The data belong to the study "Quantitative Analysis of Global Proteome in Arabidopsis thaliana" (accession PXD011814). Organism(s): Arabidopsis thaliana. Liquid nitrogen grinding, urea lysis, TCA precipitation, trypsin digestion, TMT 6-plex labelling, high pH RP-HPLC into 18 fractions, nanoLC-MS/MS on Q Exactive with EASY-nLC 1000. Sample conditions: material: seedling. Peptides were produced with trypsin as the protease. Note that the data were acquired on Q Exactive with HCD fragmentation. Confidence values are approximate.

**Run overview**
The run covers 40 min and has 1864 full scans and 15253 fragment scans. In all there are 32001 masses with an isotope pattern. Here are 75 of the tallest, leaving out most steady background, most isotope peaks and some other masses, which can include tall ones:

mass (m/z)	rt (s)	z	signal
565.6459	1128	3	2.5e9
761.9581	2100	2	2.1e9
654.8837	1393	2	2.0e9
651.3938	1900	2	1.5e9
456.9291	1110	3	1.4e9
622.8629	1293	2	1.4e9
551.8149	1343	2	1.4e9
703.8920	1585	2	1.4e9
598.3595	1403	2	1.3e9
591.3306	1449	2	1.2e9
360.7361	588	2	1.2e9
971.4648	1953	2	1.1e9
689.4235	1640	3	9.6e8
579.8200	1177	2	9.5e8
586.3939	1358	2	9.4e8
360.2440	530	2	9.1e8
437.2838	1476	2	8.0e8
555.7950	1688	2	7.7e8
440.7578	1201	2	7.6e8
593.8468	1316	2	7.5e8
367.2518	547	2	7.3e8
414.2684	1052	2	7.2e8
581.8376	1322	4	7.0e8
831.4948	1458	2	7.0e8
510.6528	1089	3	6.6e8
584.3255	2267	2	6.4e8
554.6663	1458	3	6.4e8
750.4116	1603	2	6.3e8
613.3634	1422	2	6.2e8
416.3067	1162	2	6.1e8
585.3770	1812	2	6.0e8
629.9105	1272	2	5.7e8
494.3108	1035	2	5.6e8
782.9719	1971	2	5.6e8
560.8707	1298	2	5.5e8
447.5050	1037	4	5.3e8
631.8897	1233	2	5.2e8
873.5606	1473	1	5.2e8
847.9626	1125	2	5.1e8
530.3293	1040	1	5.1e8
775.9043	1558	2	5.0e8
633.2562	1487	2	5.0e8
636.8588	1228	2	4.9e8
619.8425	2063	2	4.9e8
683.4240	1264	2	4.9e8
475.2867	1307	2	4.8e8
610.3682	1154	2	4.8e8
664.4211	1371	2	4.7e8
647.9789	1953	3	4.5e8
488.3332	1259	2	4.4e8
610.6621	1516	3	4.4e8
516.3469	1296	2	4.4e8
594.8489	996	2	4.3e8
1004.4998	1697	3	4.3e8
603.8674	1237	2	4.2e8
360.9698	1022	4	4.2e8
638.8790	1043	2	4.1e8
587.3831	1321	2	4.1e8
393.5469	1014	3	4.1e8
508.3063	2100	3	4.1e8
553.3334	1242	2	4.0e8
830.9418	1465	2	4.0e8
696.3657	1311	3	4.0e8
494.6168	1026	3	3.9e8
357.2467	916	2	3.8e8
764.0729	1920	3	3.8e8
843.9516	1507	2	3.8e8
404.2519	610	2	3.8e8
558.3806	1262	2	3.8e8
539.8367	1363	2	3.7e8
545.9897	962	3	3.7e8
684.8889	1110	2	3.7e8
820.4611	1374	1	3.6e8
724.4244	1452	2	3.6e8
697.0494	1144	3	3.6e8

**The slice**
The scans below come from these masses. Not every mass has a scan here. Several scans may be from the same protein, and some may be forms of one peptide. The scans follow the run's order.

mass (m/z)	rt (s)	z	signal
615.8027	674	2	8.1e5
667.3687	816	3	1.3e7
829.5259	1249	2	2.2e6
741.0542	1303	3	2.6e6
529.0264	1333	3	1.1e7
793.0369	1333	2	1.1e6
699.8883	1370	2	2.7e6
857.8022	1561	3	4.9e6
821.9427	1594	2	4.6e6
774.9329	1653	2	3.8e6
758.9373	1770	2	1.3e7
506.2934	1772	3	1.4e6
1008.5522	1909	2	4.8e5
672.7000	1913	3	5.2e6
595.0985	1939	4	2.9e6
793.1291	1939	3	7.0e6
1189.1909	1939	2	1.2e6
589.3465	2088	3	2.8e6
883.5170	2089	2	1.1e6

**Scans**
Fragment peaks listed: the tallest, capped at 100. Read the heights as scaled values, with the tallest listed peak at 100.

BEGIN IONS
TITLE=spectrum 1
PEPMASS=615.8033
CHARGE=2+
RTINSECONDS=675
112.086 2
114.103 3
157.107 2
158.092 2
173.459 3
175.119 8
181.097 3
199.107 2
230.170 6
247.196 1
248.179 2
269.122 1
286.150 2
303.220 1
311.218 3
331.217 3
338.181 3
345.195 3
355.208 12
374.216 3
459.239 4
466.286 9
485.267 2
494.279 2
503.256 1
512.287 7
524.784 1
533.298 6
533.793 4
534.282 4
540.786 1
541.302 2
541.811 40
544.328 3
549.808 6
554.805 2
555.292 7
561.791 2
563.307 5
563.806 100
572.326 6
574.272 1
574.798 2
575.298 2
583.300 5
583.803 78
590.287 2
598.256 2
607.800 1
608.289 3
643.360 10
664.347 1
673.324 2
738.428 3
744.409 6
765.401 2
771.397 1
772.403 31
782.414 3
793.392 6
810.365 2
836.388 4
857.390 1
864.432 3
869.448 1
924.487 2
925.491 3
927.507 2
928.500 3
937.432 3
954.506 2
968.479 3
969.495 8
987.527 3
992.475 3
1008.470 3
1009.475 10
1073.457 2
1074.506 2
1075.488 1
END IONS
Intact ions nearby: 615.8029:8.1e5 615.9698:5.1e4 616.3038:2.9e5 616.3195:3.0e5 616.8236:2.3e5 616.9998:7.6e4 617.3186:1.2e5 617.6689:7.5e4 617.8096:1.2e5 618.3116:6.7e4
Assigned peaks: y1+ (175.119) | y3+ (374.216) | y4+ (503.256) | y5+ (590.287) | b1+ (331.217) | b2+ (494.279) | b5+ (857.390) | y1-H2O+ (157.107) | y1-NH3+ (158.092) | y2-NH3+ (286.150) | y6-CH4SO+ (673.324) | y7-CH4SO+ (836.388) | b4-CH4SO+ (664.347) | b5-CH4SO+ (793.392) | b6-CH4SO+ (864.432) | a1+ (303.220) | a2+ (466.286) | prec-CH4SO++ (583.803) | imm(R-NH3) (112.086) | tag ion (230.170)
Matches:
  (+229.16)-TYM(+15.99)SEAQR (90%)

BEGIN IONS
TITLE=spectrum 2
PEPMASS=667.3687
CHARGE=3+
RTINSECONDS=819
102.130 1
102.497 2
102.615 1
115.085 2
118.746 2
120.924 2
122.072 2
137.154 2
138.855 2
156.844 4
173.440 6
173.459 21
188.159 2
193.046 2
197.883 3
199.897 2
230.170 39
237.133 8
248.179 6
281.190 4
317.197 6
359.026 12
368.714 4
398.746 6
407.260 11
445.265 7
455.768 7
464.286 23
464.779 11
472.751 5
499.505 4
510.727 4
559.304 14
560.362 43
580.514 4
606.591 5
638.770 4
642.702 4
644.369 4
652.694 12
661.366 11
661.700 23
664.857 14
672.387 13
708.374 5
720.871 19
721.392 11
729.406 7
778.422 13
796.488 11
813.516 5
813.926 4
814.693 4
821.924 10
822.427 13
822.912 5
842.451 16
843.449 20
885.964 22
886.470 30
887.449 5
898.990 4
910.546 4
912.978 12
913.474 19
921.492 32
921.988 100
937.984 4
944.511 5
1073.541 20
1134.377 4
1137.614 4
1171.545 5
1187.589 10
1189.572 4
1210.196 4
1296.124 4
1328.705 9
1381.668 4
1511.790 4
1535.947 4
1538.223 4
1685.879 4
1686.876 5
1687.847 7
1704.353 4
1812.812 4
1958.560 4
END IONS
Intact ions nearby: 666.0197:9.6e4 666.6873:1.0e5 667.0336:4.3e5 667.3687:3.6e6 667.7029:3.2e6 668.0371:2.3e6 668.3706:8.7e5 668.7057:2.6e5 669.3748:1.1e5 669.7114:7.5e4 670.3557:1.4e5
Assigned peaks: y3+ (560.362) | y5+ (813.516) | y5++ (407.260) | y6++ (464.286) | y10+ (1328.705) | y10++ (664.857) | y11++ (721.392) | y12++ (778.422) | y13++ (842.451) | b1+ (317.197) | b2+ (445.265) | b3+ (559.304) | b4+ (672.387) | b5+ (729.406) | b6+ (843.449) | b7+ (944.511) | b8+ (1073.541) | b9+ (1187.589) | b11++ (720.871) | y5-NH3+ (796.488) | y5-NH3++ (398.746) | y6-NH3+ (910.546) | y6-NH3++ (455.768) | prec-H2O+++ (661.366) | prec-NH3+++ (661.700) | tag ion (230.170)
Matches:
  (+229.16)-SQNLGNTENPRPSK(+229.16) (99%)

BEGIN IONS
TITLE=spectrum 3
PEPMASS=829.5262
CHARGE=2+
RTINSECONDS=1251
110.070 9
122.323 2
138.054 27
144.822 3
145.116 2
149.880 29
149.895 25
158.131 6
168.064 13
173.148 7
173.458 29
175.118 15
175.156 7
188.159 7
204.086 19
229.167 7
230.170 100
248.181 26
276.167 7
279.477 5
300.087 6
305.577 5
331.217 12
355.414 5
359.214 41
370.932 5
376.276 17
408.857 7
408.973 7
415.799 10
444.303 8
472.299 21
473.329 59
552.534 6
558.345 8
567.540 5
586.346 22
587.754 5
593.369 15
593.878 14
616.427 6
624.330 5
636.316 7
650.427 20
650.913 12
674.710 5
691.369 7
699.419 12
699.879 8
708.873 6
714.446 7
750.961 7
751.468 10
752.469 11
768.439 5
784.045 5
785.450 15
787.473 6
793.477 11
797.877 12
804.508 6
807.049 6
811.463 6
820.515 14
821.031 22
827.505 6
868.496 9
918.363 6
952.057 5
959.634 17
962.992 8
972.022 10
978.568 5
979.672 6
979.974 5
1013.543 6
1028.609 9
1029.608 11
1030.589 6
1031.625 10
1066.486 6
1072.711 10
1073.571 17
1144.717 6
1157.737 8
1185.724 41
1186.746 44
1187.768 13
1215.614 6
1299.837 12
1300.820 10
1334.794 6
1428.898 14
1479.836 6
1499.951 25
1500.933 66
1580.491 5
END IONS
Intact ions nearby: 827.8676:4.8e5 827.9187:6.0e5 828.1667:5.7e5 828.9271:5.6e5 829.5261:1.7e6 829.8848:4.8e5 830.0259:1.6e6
Assigned peaks: y1+ (376.276) | y2+ (473.329) | y4+ (959.634) | y5+ (1072.711) | y6+ (1186.746) | y6++ (593.878) | y7+ (1299.837) | y7++ (650.427) | b1+ (359.214) | b2+ (472.299) | b3+ (586.346) | b4+ (699.419) | b6+ (1185.724) | b6++ (593.369) | a1+ (331.217) | a2+ (444.303) | a3+ (558.345) | a6+ (1157.737) | prec-H2O++ (820.515) | tag ion (230.170)
Matches:
  (+229.16)-EINLEK(+229.16)PK(+229.16) (99%)

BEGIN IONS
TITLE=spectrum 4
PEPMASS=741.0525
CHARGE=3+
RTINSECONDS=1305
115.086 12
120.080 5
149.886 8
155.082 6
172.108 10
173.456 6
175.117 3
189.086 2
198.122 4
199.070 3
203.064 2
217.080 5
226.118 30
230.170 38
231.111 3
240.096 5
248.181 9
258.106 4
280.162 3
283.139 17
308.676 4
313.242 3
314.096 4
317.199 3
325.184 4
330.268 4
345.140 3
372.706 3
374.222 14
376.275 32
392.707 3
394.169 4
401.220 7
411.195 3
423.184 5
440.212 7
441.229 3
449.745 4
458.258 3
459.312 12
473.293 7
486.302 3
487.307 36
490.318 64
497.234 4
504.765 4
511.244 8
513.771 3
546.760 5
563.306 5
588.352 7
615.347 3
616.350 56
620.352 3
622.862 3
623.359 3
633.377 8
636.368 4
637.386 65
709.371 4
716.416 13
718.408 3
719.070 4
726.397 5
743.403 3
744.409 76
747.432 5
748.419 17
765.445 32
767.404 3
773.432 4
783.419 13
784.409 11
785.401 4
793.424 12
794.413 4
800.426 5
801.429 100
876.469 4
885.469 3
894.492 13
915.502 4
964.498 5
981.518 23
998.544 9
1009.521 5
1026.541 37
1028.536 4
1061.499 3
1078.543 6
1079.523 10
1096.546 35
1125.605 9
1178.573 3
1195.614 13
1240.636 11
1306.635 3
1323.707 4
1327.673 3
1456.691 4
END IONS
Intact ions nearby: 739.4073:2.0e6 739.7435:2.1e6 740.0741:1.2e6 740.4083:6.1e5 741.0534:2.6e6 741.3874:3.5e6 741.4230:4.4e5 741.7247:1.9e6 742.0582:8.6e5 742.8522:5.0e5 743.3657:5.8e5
Assigned peaks: y1+ (376.275) | y2+ (490.318) | y3+ (637.386) | y4+ (765.445) | y5+ (894.492) | y6+ (981.518) | y7+ (1096.546) | y8+ (1195.614) | b1+ (317.199) | b2+ (374.222) | b3+ (487.307) | b4+ (616.350) | b5+ (744.409) | b6+ (801.429) | b8+ (1026.541) | b9+ (1125.605) | b10+ (1240.636) | b11+ (1327.673) | y2-NH3+ (473.293) | y4-H2O+ (747.432) | y4-NH3+ (748.419) | y5-H2O+ (876.469) | y6-NH3+ (964.498) | y7-H2O+ (1078.543) | y7-NH3+ (1079.523) | y9-NH3+ (1306.635) | b5-H2O+ (726.397) | b6-H2O+ (783.419) | b6-NH3+ (784.409) | b8-NH3+ (1009.521) | a3+ (459.312) | a4+ (588.352) | a5+ (716.416) | a6+ (773.432) | a8+ (998.544) | int GP (155.082) | int SE-CO (189.086) | int PQ-CO (198.122) | int SE-H2O (199.070) | int DS (203.064) | int SE (217.080) | int PQ (226.118) | int EQ-H2O (240.096) | int EQ (258.106) | int QGP (283.139) | int PQV (325.184) | int SEQ (345.140) | int QGPQ (411.195) | int PQVD (440.212) | imm(F) (120.080) | tag ion (230.170)
Matches:
  (+229.16)-SGIEQGPQVDSEQFNK(+229.16) (99%)

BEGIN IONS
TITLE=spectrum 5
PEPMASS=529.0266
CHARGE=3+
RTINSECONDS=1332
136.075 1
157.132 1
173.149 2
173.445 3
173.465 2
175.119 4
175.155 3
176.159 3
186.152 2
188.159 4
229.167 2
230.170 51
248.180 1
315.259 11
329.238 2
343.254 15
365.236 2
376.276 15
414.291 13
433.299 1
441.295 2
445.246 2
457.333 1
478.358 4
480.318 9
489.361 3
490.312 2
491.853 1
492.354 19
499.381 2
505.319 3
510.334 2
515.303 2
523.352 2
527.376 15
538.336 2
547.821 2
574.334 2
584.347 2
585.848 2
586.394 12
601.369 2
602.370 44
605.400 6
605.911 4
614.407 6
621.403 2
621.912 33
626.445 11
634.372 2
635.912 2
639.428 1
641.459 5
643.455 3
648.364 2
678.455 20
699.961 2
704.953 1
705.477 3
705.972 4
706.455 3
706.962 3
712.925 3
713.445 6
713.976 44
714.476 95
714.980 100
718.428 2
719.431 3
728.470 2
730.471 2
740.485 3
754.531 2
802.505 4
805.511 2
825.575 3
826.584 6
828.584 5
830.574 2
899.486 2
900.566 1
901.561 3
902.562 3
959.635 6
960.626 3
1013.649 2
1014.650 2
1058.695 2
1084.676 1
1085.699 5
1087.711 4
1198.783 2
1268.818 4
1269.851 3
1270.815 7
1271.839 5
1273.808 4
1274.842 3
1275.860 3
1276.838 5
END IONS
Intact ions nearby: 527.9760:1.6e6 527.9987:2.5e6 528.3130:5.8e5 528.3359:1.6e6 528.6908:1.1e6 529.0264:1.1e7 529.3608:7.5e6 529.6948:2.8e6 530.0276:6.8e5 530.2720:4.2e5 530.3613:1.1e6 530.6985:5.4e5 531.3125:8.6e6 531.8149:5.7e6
Assigned peaks: y1+ (376.276) | y2+ (505.319) | y3+ (602.370) | y4+ (959.635) | y4++ (480.318) | y5+ (1058.695) | y6++ (586.394) | y7++ (621.912) | b1+ (343.254) | b2+ (414.291) | b3+ (527.376) | b4+ (626.445) | b5++ (492.354) | b7++ (605.400) | a1+ (315.259) | a3+ (499.381) | prec-NH3+++ (523.352) | int ALVK(+229.16) (641.459) | tag ion (230.170)
Matches:
  (+229.16)-IALVK(+229.16)PEK(+229.16) (99%)

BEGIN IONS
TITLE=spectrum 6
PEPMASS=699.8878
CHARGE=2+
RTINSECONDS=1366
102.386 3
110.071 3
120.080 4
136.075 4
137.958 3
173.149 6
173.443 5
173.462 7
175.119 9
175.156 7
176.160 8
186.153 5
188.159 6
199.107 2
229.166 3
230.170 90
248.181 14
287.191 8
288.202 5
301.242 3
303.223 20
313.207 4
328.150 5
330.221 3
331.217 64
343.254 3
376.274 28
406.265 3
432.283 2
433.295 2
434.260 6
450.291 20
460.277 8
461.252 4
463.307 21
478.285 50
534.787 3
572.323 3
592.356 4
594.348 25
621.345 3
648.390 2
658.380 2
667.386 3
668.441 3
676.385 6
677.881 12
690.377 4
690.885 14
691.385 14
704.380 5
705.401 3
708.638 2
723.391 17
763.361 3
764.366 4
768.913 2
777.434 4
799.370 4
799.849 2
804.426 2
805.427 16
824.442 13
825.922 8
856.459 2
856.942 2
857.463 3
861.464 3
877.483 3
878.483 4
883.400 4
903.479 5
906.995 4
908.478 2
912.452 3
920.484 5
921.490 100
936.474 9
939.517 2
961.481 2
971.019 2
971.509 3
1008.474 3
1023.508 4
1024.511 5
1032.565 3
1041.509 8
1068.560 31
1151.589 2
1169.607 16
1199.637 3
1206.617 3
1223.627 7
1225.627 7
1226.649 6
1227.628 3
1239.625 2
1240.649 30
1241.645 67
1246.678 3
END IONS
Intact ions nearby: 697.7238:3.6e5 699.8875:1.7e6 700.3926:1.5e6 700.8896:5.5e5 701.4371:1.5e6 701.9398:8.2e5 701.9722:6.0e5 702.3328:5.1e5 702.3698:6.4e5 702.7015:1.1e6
Assigned peaks: y1+ (376.274) | y2+ (463.307) | y3+ (594.348) | y4+ (723.391) | y5+ (824.442) | y6+ (921.490) | y6++ (461.252) | y7+ (1068.560) | y7++ (534.787) | b1+ (331.217) | b2+ (478.285) | b4+ (676.385) | b5+ (805.427) | b6+ (936.474) | b7+ (1023.508) | y6-H2O+ (903.479) | b2-H2O+ (460.277) | b4-H2O+ (658.380) | a1+ (303.223) | a2+ (450.291) | a4+ (648.390) | a5+ (777.434) | a6+ (908.478) | prec-H2O++ (690.885) | prec-NH3++ (691.385) | int PT (199.107) | int PTE (328.150) | imm(F) (120.080) | tag ion (230.170)
Matches:
  (+229.16)-TFPTEMSK(+229.16) (99%)

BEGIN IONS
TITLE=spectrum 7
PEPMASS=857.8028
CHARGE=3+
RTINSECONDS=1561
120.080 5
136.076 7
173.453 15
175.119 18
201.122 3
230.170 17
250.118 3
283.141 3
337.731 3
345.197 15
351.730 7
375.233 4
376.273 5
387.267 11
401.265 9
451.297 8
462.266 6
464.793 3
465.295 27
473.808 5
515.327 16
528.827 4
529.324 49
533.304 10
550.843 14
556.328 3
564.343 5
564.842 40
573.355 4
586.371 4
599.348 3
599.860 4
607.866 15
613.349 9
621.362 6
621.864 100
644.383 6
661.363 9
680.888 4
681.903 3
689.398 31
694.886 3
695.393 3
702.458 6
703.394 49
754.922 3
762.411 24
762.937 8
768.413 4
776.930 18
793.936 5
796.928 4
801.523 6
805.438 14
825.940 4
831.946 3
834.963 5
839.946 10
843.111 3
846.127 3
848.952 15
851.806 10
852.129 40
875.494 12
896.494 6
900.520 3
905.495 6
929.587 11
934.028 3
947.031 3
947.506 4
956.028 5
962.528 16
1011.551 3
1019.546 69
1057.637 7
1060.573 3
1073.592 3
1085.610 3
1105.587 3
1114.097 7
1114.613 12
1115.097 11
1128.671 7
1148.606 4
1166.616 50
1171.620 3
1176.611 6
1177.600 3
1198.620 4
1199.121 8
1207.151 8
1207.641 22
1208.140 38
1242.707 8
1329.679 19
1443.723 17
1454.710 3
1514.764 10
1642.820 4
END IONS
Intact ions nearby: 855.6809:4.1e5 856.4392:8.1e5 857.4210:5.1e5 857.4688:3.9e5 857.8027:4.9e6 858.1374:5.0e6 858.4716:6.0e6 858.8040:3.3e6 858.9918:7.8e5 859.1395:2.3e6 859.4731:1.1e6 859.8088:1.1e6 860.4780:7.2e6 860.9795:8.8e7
Assigned peaks: y1+ (175.119) | y3+ (375.233) | y4+ (462.266) | y5+ (533.304) | y6+ (661.363) | y7+ (762.411) | y8+ (875.494) | y9+ (962.528) | y10+ (1019.546) | y11+ (1166.616) | y12+ (1329.679) | y13+ (1443.723) | y14+ (1514.764) | y15+ (1642.820) | y18++ (1114.097) | b1+ (345.197) | b2+ (702.458) | b2++ (351.730) | b3+ (801.523) | b3++ (401.265) | b4+ (929.587) | b4++ (465.295) | b5+ (1057.637) | b5++ (529.324) | b6+ (1128.671) | b6++ (564.842) | b7++ (621.864) | b8++ (703.394) | b9++ (776.930) | b10++ (805.438) | b11++ (848.952) | b12++ (905.495) | b13++ (956.028) | y11-H2O+ (1148.606) | y18-NH3++ (1105.587) | b6-NH3++ (556.328) | b7-NH3++ (613.349) | b8-NH3++ (694.886) | b9-NH3++ (768.413) | b10-NH3++ (796.928) | b11-H2O++ (839.946) | b12-H2O++ (896.494) | b13-NH3++ (947.506) | prec-H2O+++ (851.806) | prec-NH3+++ (852.129) | int SL (201.122) | imm(F) (120.080) | imm(Y) (136.076) | tag ion (230.170) | b8-NH3++ isotope (695.393)
Matches:
  (+229.16)-DK(+229.16)VQQANYFGSLTQASSIR (99%)

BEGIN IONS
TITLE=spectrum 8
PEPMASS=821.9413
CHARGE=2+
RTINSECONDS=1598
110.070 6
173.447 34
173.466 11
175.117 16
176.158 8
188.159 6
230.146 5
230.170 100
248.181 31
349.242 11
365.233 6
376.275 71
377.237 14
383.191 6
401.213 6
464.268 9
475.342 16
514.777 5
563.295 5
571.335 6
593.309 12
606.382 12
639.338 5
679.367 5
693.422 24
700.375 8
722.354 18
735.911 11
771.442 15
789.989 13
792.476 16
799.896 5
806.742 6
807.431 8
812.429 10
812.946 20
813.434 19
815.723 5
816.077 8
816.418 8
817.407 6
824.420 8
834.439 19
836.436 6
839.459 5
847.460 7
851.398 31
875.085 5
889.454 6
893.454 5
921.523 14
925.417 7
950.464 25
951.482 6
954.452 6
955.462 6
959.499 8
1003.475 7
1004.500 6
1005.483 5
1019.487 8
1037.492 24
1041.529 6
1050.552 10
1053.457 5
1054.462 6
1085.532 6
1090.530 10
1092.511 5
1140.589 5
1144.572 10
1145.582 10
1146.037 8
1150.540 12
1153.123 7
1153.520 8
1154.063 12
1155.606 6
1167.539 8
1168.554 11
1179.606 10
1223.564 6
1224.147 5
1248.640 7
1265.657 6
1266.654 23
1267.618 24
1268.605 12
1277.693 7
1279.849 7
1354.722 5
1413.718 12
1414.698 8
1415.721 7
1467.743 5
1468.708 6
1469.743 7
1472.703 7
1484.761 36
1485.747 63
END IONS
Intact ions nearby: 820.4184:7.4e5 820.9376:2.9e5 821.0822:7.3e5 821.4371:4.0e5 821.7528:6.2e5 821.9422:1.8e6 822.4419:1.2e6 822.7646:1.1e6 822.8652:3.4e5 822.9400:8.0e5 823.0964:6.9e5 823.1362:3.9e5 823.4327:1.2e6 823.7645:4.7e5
Assigned peaks: y1+ (376.275) | y2+ (475.342) | y3+ (606.382) | y4+ (693.422) | y5+ (792.476) | y6+ (921.523) | y7+ (1050.552) | y8+ (1179.606) | y9+ (1266.654) | b1+ (377.237) | b2+ (464.268) | b3+ (593.309) | b4+ (722.354) | b5+ (851.398) | b6+ (950.464) | b7+ (1037.492) | b8+ (1168.554) | b9+ (1267.618) | y9-H2O+ (1248.640) | b7-H2O+ (1019.487) | b8-H2O+ (1150.540) | a1+ (349.242) | prec-H2O++ (812.946) | prec-NH3++ (813.434) | tag ion (230.170)
Matches:
  (+229.16)-FSEEEVSMVK(+229.16) (99%)

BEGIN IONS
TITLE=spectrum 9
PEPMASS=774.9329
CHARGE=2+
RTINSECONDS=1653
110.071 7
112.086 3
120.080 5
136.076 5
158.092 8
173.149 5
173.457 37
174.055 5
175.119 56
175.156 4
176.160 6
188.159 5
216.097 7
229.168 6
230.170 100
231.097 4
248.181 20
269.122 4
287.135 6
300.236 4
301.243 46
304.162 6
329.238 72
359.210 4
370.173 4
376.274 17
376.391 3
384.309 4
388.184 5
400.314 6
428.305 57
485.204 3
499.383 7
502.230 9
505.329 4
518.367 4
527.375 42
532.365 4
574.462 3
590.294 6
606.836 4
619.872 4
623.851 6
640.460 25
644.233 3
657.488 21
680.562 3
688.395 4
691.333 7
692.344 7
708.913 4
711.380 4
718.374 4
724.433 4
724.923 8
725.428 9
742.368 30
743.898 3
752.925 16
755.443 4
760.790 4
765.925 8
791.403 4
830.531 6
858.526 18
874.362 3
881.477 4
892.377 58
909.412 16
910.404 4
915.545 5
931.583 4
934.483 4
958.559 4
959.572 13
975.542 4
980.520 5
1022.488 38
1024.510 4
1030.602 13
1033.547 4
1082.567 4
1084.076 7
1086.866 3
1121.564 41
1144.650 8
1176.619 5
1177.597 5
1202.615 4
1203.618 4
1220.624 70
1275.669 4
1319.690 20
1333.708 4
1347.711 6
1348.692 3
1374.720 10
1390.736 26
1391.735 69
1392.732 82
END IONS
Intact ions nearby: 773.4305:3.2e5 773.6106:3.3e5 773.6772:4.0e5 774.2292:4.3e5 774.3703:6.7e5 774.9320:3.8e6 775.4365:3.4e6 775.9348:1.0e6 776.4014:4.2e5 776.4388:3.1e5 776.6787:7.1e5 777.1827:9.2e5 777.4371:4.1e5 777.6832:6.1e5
Assigned peaks: y1+ (175.119) | y2+ (304.162) | y5+ (590.294) | y6+ (691.333) | y7+ (909.412) | y8+ (1022.488) | y9+ (1121.564) | y10+ (1220.624) | b1+ (329.238) | b2+ (428.305) | b3+ (527.375) | b4+ (640.460) | b5+ (858.526) | b6+ (959.572) | b7+ (1030.602) | b8+ (1144.650) | y1-NH3+ (158.092) | y2-NH3+ (287.135) | y3-NH3+ (388.184) | y4-NH3+ (502.230) | y7-NH3+ (892.377) | y10-H2O+ (1202.615) | a1+ (301.243) | a2+ (400.314) | a3+ (499.383) | a5+ (830.531) | a6+ (931.583) | prec-H2O++ (765.925) | int NT (216.097) | int TE (231.097) | imm(R-NH3) (112.086) | tag ion (230.170) | y10-H2O+ isotope (1203.618)
Matches:
  (+229.16)-VVVLW(+31.99)TANTER (90%)

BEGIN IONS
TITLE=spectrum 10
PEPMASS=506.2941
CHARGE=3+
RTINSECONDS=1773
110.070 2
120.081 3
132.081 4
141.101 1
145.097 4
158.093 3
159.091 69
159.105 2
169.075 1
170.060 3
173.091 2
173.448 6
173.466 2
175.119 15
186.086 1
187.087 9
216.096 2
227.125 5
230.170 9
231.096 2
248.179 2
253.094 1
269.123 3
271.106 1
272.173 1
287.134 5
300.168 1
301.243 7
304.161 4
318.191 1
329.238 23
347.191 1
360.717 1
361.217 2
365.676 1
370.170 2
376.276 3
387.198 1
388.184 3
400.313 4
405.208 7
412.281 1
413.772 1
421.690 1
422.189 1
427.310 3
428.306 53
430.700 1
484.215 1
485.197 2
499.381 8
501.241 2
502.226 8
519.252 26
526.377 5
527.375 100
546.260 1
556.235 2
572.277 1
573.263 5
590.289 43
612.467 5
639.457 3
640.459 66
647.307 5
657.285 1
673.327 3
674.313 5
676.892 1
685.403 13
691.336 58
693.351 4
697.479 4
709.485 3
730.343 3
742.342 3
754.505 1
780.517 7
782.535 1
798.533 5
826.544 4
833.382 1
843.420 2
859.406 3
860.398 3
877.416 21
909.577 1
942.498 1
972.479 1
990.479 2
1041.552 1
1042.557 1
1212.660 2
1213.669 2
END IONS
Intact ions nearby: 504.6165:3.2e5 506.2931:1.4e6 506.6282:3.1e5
Against scan 9, this peptide measures about 31.99 Da lighter. The peaks in common include that scan's b1+, b2+, b3+, b4+, y1+, y2+, y5+ and y6+. Shifted by that mass: that scan's b5+ to 826.544, y7+ to 877.416.
Assigned peaks: y1+ (175.119) | y2+ (304.161) | y3+ (405.208) | y4+ (519.252) | y5+ (590.289) | y6+ (691.336) | y7+ (877.416) | b1+ (329.238) | b2+ (428.306) | b3+ (527.375) | b4+ (640.459) | b5+ (826.544) | y1-NH3+ (158.093) | y2-NH3+ (287.134) | y3-H2O+ (387.198) | y3-NH3+ (388.184) | y4-H2O+ (501.241) | y4-NH3+ (502.226) | y5-H2O+ (572.277) | y5-NH3+ (573.263) | y6-H2O+ (673.327) | y6-NH3+ (674.313) | y7-H2O+ (859.406) | y7-NH3++ (430.700) | y8-H2O+ (972.479) | b6-H2O+ (909.577) | a1+ (301.243) | a2+ (400.313) | a3+ (499.381) | a4+ (612.467) | int TA-CO (145.097) | int TA (173.091) | int AN (186.086) | int NT (216.096) | int TE (231.096) | int LW-CO (272.173) | int LW (300.168) | imm(W) (159.091) | tag ion (230.170)
Matches:
  (+229.16)-VVVLWTANTER (99%)

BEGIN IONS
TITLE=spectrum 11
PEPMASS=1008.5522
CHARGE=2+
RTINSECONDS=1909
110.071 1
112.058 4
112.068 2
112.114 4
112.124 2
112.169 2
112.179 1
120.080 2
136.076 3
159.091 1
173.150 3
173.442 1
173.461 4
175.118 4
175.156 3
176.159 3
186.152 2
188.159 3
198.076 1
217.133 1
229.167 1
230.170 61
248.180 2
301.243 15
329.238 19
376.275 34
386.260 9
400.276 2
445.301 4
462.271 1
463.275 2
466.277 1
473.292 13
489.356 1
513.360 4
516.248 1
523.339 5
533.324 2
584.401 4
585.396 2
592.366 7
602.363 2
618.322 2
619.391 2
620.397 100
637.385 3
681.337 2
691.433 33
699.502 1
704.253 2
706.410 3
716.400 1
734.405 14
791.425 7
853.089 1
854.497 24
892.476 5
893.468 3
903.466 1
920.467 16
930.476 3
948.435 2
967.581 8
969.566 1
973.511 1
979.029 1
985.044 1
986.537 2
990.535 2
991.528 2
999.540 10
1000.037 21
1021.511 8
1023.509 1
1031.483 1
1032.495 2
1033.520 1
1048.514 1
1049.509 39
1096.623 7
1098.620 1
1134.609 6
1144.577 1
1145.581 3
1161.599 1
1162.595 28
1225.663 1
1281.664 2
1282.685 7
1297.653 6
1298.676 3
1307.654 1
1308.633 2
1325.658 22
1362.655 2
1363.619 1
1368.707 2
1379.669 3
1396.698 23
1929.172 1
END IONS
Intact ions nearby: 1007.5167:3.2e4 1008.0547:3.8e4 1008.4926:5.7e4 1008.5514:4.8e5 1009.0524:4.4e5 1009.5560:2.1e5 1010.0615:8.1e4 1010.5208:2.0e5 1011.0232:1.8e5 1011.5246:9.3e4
Assigned peaks: y1+ (376.275) | y2+ (523.339) | y3+ (620.397) | y4+ (691.433) | y5+ (854.497) | y6+ (967.581) | y7+ (1096.623) | y8+ (1225.663) | y9+ (1282.685) | b1+ (329.238) | b2+ (386.260) | b3+ (473.292) | b5+ (734.405) | b6+ (791.425) | b7+ (920.467) | b8+ (1049.509) | b9+ (1162.595) | b10+ (1325.658) | b11+ (1396.698) | b9-H2O+ (1144.577) | b10-H2O+ (1307.654) | b10-NH3+ (1308.633) | b11-NH3+ (1379.669) | a1+ (301.243) | a3+ (445.301) | a5+ (706.410) | a7+ (892.476) | a8+ (1021.511) | a11+ (1368.707) | prec-H2O++ (999.540) | prec-NH3++ (1000.037) | imm(F) (120.080) | imm(Y) (136.076) | tag ion (230.170)
Matches:
  (+229.16)-VGSFNGEEIYAPFK(+229.16) (90%)

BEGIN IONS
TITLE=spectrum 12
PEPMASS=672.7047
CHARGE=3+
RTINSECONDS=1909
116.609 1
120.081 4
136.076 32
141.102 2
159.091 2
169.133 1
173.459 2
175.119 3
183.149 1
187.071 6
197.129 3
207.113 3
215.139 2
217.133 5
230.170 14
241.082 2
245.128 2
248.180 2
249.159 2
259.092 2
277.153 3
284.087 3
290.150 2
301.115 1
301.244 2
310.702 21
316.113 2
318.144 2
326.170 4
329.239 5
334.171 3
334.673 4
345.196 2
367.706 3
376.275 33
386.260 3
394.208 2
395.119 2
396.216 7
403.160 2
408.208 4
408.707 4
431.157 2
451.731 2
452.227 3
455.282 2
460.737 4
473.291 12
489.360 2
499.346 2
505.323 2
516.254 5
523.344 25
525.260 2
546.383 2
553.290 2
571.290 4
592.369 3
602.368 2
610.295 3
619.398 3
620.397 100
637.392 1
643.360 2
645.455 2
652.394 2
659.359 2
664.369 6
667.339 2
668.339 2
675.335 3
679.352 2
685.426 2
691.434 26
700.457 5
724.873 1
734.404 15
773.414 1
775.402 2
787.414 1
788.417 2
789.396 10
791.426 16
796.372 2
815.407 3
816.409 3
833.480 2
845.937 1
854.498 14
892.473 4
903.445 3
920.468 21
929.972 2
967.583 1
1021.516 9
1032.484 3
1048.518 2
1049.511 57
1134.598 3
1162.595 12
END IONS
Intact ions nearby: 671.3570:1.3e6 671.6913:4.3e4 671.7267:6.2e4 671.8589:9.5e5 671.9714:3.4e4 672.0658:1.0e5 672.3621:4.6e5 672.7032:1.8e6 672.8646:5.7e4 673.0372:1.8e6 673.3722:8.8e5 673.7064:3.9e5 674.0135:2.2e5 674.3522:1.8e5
Same neutral mass as scan 11, in a different charge state and at about the same time. Shared peaks include that scan's b8+, b9+, y1+, y2+, y3+, y4+, y5+ and y6+.
Assigned peaks: y1+ (376.275) | y2+ (523.344) | y3+ (620.397) | y3++ (310.702) | y4+ (691.434) | y5+ (854.498) | y6+ (967.583) | b1+ (329.239) | b2+ (386.260) | b3+ (473.291) | b5+ (734.404) | b6+ (791.426) | b7+ (920.468) | b8+ (1049.511) | b9+ (1162.595) | b3-H2O+ (455.282) | b6-H2O+ (773.414) | b7-NH3+ (903.445) | b8-NH3+ (1032.484) | a1+ (301.244) | a7+ (892.473) | a8+ (1021.516) | a9+ (1134.598) | int GE (187.071) | int PF-CO (217.133) | int EE-H2O (241.082) | int PF (245.128) | int IY-CO (249.159) | int EE (259.092) | int IY (277.153) | int NGE (301.115) | int GEE (316.113) | imm(F) (120.081) | imm(Y) (136.076) | tag ion (230.170)
Matches:
  (+229.16)-VGSFNGEEIYAPFK(+229.16) (90%)

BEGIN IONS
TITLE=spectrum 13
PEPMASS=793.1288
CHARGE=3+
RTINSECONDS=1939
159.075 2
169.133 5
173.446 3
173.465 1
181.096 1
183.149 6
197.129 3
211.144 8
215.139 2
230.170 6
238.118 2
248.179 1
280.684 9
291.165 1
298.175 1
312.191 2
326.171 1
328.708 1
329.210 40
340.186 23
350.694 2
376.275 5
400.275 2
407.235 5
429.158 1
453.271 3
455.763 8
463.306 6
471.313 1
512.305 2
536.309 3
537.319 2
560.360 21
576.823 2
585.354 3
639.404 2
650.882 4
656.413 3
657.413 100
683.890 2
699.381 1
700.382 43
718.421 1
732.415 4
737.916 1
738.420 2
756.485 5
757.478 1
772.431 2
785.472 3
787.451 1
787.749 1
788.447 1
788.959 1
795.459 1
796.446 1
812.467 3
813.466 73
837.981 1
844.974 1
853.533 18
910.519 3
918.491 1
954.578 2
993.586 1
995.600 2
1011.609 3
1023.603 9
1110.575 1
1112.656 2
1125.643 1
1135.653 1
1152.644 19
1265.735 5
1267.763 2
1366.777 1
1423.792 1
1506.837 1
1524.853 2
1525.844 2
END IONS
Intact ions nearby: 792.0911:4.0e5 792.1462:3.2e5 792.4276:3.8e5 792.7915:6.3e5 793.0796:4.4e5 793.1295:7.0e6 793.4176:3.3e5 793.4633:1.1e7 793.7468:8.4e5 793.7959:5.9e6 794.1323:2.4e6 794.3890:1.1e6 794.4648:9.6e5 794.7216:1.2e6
Assigned peaks: y1+ (376.275) | y2+ (463.306) | y3+ (560.360) | y3++ (280.684) | y4+ (657.413) | y4++ (329.210) | y5+ (756.485) | y6+ (853.533) | y7+ (954.578) | y8+ (1011.609) | y9+ (1112.656) | b2+ (400.275) | b3+ (471.313) | b4+ (585.354) | b5+ (700.382) | b6+ (813.466) | b7+ (910.519) | b8+ (1023.603) | b9+ (1152.644) | b10+ (1265.735) | b11+ (1366.777) | b12+ (1423.792) | b13+ (1524.853) | y4-H2O+ (639.404) | y8-H2O+ (993.586) | b6-H2O+ (795.459) | b6-NH3+ (796.446) | b13-H2O+ (1506.837) | a6+ (785.472) | prec-NH3+++ (787.451) | int TG (159.075) | int PV-CO (169.133) | int LP-CO (183.149) | int PV (197.129) | int LP (211.144) | int LT (215.139) | int TPV (298.175) | int DLP (326.171) | int PLE (340.186) | int LPLE (453.271) | tag ion (230.170)
Matches:
  (+229.16)-GLANDLPLELTGTPVPPSK(+229.16) (99%)

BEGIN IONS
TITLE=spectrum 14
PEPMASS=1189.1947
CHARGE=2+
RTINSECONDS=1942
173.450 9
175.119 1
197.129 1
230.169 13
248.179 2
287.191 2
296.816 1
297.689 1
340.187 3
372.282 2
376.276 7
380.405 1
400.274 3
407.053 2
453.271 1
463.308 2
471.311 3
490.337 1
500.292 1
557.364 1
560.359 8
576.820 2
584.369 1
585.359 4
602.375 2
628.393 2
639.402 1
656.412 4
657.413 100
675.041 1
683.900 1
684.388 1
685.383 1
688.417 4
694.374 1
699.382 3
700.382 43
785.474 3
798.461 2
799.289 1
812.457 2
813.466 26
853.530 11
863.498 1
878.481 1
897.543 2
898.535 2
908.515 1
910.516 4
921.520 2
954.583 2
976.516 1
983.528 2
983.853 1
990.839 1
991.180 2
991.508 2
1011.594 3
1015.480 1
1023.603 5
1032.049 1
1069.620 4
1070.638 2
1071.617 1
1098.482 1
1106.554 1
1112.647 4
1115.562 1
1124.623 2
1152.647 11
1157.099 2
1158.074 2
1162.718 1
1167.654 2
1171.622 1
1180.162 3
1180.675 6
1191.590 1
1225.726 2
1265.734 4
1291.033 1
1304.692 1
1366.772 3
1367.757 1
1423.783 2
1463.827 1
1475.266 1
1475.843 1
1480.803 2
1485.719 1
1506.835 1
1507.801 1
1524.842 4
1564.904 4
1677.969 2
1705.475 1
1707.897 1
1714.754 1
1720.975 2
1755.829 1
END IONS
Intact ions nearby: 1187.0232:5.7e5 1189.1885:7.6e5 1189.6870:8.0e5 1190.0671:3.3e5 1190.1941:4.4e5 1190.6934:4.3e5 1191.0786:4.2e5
The same neutral mass as scan 13, in a different charge state and at about the same time. Shared peaks include scan 13's y1+, y2+, y3+, y4+, y6+, y7+, y8+ and y9+.
Assigned peaks: y1+ (376.276) | y2+ (463.308) | y3+ (560.359) | y4+ (657.413) | y6+ (853.530) | y7+ (954.583) | y8+ (1011.594) | y9+ (1112.647) | y10+ (1225.726) | y13+ (1564.904) | y14+ (1677.969) | b1+ (287.191) | b2+ (400.274) | b3+ (471.311) | b4+ (585.359) | b5+ (700.382) | b6+ (813.466) | b7+ (910.516) | b8+ (1023.603) | b9+ (1152.647) | b10+ (1265.734) | b11+ (1366.772) | b12+ (1423.783) | b13+ (1524.842) | b15+ (1720.975) | y4-H2O+ (639.402) | b13-H2O+ (1506.835) | b13-NH3+ (1507.801) | a2+ (372.282) | a6+ (785.474) | prec-H2O++ (1180.162) | prec-NH3++ (1180.675) | int PV (197.129) | int PLE (340.187) | int LPLE (453.271) | tag ion (230.169)
Matches:
  (+229.16)-GLANDLPLELTGTPVPPSK(+229.16) (99%)

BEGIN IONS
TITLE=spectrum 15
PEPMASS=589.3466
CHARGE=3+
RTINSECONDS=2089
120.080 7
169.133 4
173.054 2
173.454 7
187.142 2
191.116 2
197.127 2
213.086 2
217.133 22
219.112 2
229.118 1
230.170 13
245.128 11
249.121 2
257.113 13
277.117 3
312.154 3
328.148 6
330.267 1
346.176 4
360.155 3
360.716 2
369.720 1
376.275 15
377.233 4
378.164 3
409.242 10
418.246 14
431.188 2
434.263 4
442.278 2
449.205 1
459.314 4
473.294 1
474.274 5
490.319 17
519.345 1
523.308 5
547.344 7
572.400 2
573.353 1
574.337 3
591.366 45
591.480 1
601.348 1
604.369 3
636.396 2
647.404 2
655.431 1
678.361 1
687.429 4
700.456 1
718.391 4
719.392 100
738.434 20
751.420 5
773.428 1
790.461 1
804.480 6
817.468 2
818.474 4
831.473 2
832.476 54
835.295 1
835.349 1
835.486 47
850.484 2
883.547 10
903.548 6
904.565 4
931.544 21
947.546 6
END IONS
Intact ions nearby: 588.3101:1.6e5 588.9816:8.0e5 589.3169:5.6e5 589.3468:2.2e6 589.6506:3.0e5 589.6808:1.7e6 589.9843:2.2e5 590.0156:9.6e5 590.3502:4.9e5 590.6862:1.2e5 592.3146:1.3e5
Assigned peaks: y1+ (376.275) | y2+ (490.319) | y3+ (591.366) | y4+ (738.434) | y4++ (369.720) | y5+ (835.486) | y5++ (418.246) | b2+ (434.263) | b3+ (547.344) | b4+ (604.369) | b5+ (719.392) | b6+ (832.476) | b7+ (931.544) | y2-NH3+ (473.294) | y3-H2O+ (573.353) | y3-NH3+ (574.337) | y4-H2O++ (360.716) | y5-H2O++ (409.242) | y9-H2O++ (601.348) | a3+ (519.345) | a6+ (804.480) | a7+ (903.548) | int VP-CO (169.133) | int GD (173.054) | int VP (197.127) | int PF-CO (217.133) | int DL (229.118) | int PF (245.128) | int FT (249.121) | int PFT (346.176) | imm(F) (120.080) | tag ion (230.170)
Matches:
  (+229.16)-FGLGDLVPFTNK(+229.16) (99%)

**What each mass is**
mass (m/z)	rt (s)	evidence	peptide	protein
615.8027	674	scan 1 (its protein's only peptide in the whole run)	(+229.16)-TYM(+15.99)SEAQR	hypothetical protein (A0A7G2ELM8) (rests on one peptide)
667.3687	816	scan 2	(+229.16)-SQNLGNTENPRPSK(+229.16)	allene-oxide cyclase (A0A5S9XFQ8)
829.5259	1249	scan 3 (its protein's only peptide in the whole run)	(+229.16)-EINLEK(+229.16)PK(+229.16)	CRR41 (rests on one peptide)
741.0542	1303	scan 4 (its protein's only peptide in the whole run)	(+229.16)-SGIEQGPQVDSEQFNK(+229.16)	ALDH2B7 (rests on one peptide)
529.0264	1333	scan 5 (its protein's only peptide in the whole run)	(+229.16)-IALVK(+229.16)PEK(+229.16)	PDCD5 (rests on one peptide)
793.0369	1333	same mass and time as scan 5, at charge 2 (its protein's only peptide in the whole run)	(+229.16)-IALVK(+229.16)PEK(+229.16)	PDCD5 (rests on one peptide)
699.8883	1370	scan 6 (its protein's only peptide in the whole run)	(+229.16)-TFPTEMSK(+229.16)	BGLU26 (rests on one peptide)
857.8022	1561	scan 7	(+229.16)-DK(+229.16)VQQANYFGSLTQASSIR	IPS1 (or a close relative)
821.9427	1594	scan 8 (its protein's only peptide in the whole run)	(+229.16)-FSEEEVSMVK(+229.16)	MEE40 (rests on one peptide)
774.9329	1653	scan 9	(+229.16)-VVVLW(+31.99)TANTER	IPS1 (or a close relative)
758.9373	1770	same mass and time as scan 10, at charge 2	(+229.16)-VVVLWTANTER	IPS1 (or a close relative)
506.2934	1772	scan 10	(+229.16)-VVVLWTANTER	IPS1 (or a close relative)
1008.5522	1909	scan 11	(+229.16)-VGSFNGEEIYAPFK(+229.16)	IPS1 (or a close relative)
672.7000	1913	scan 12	(+229.16)-VGSFNGEEIYAPFK(+229.16)	IPS1 (or a close relative)
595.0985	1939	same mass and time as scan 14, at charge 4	(+229.16)-GLANDLPLELTGTPVPPSK(+229.16)	allene-oxide cyclase (A0A5S9XFQ8)
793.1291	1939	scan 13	(+229.16)-GLANDLPLELTGTPVPPSK(+229.16)	allene-oxide cyclase (A0A5S9XFQ8)
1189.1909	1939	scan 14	(+229.16)-GLANDLPLELTGTPVPPSK(+229.16)	allene-oxide cyclase (A0A5S9XFQ8)
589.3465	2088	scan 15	(+229.16)-FGLGDLVPFTNK(+229.16)	allene-oxide cyclase (A0A5S9XFQ8) (or a close relative)
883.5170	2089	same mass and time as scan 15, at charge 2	(+229.16)-FGLGDLVPFTNK(+229.16)	allene-oxide cyclase (A0A5S9XFQ8) (or a close relative)

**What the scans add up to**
- Scans 2, 13, 14 and 15: 3 peptides of allene-oxide cyclase (C24_LOCUS13889, A0A5S9XFQ8). These scans cover residues 68-81, 109-120 and 214-232 of its 254 residues. 1 of the peptides could also come from a close relative.
- Scans 7, 9, 10, 11 and 12: 3 peptides of Inositol-3-phosphate synthase isozyme 1 (IPS1, P42801). These scans cover residues 95-127 and 226-236 of its 511 residues. Each could also come from a close relative.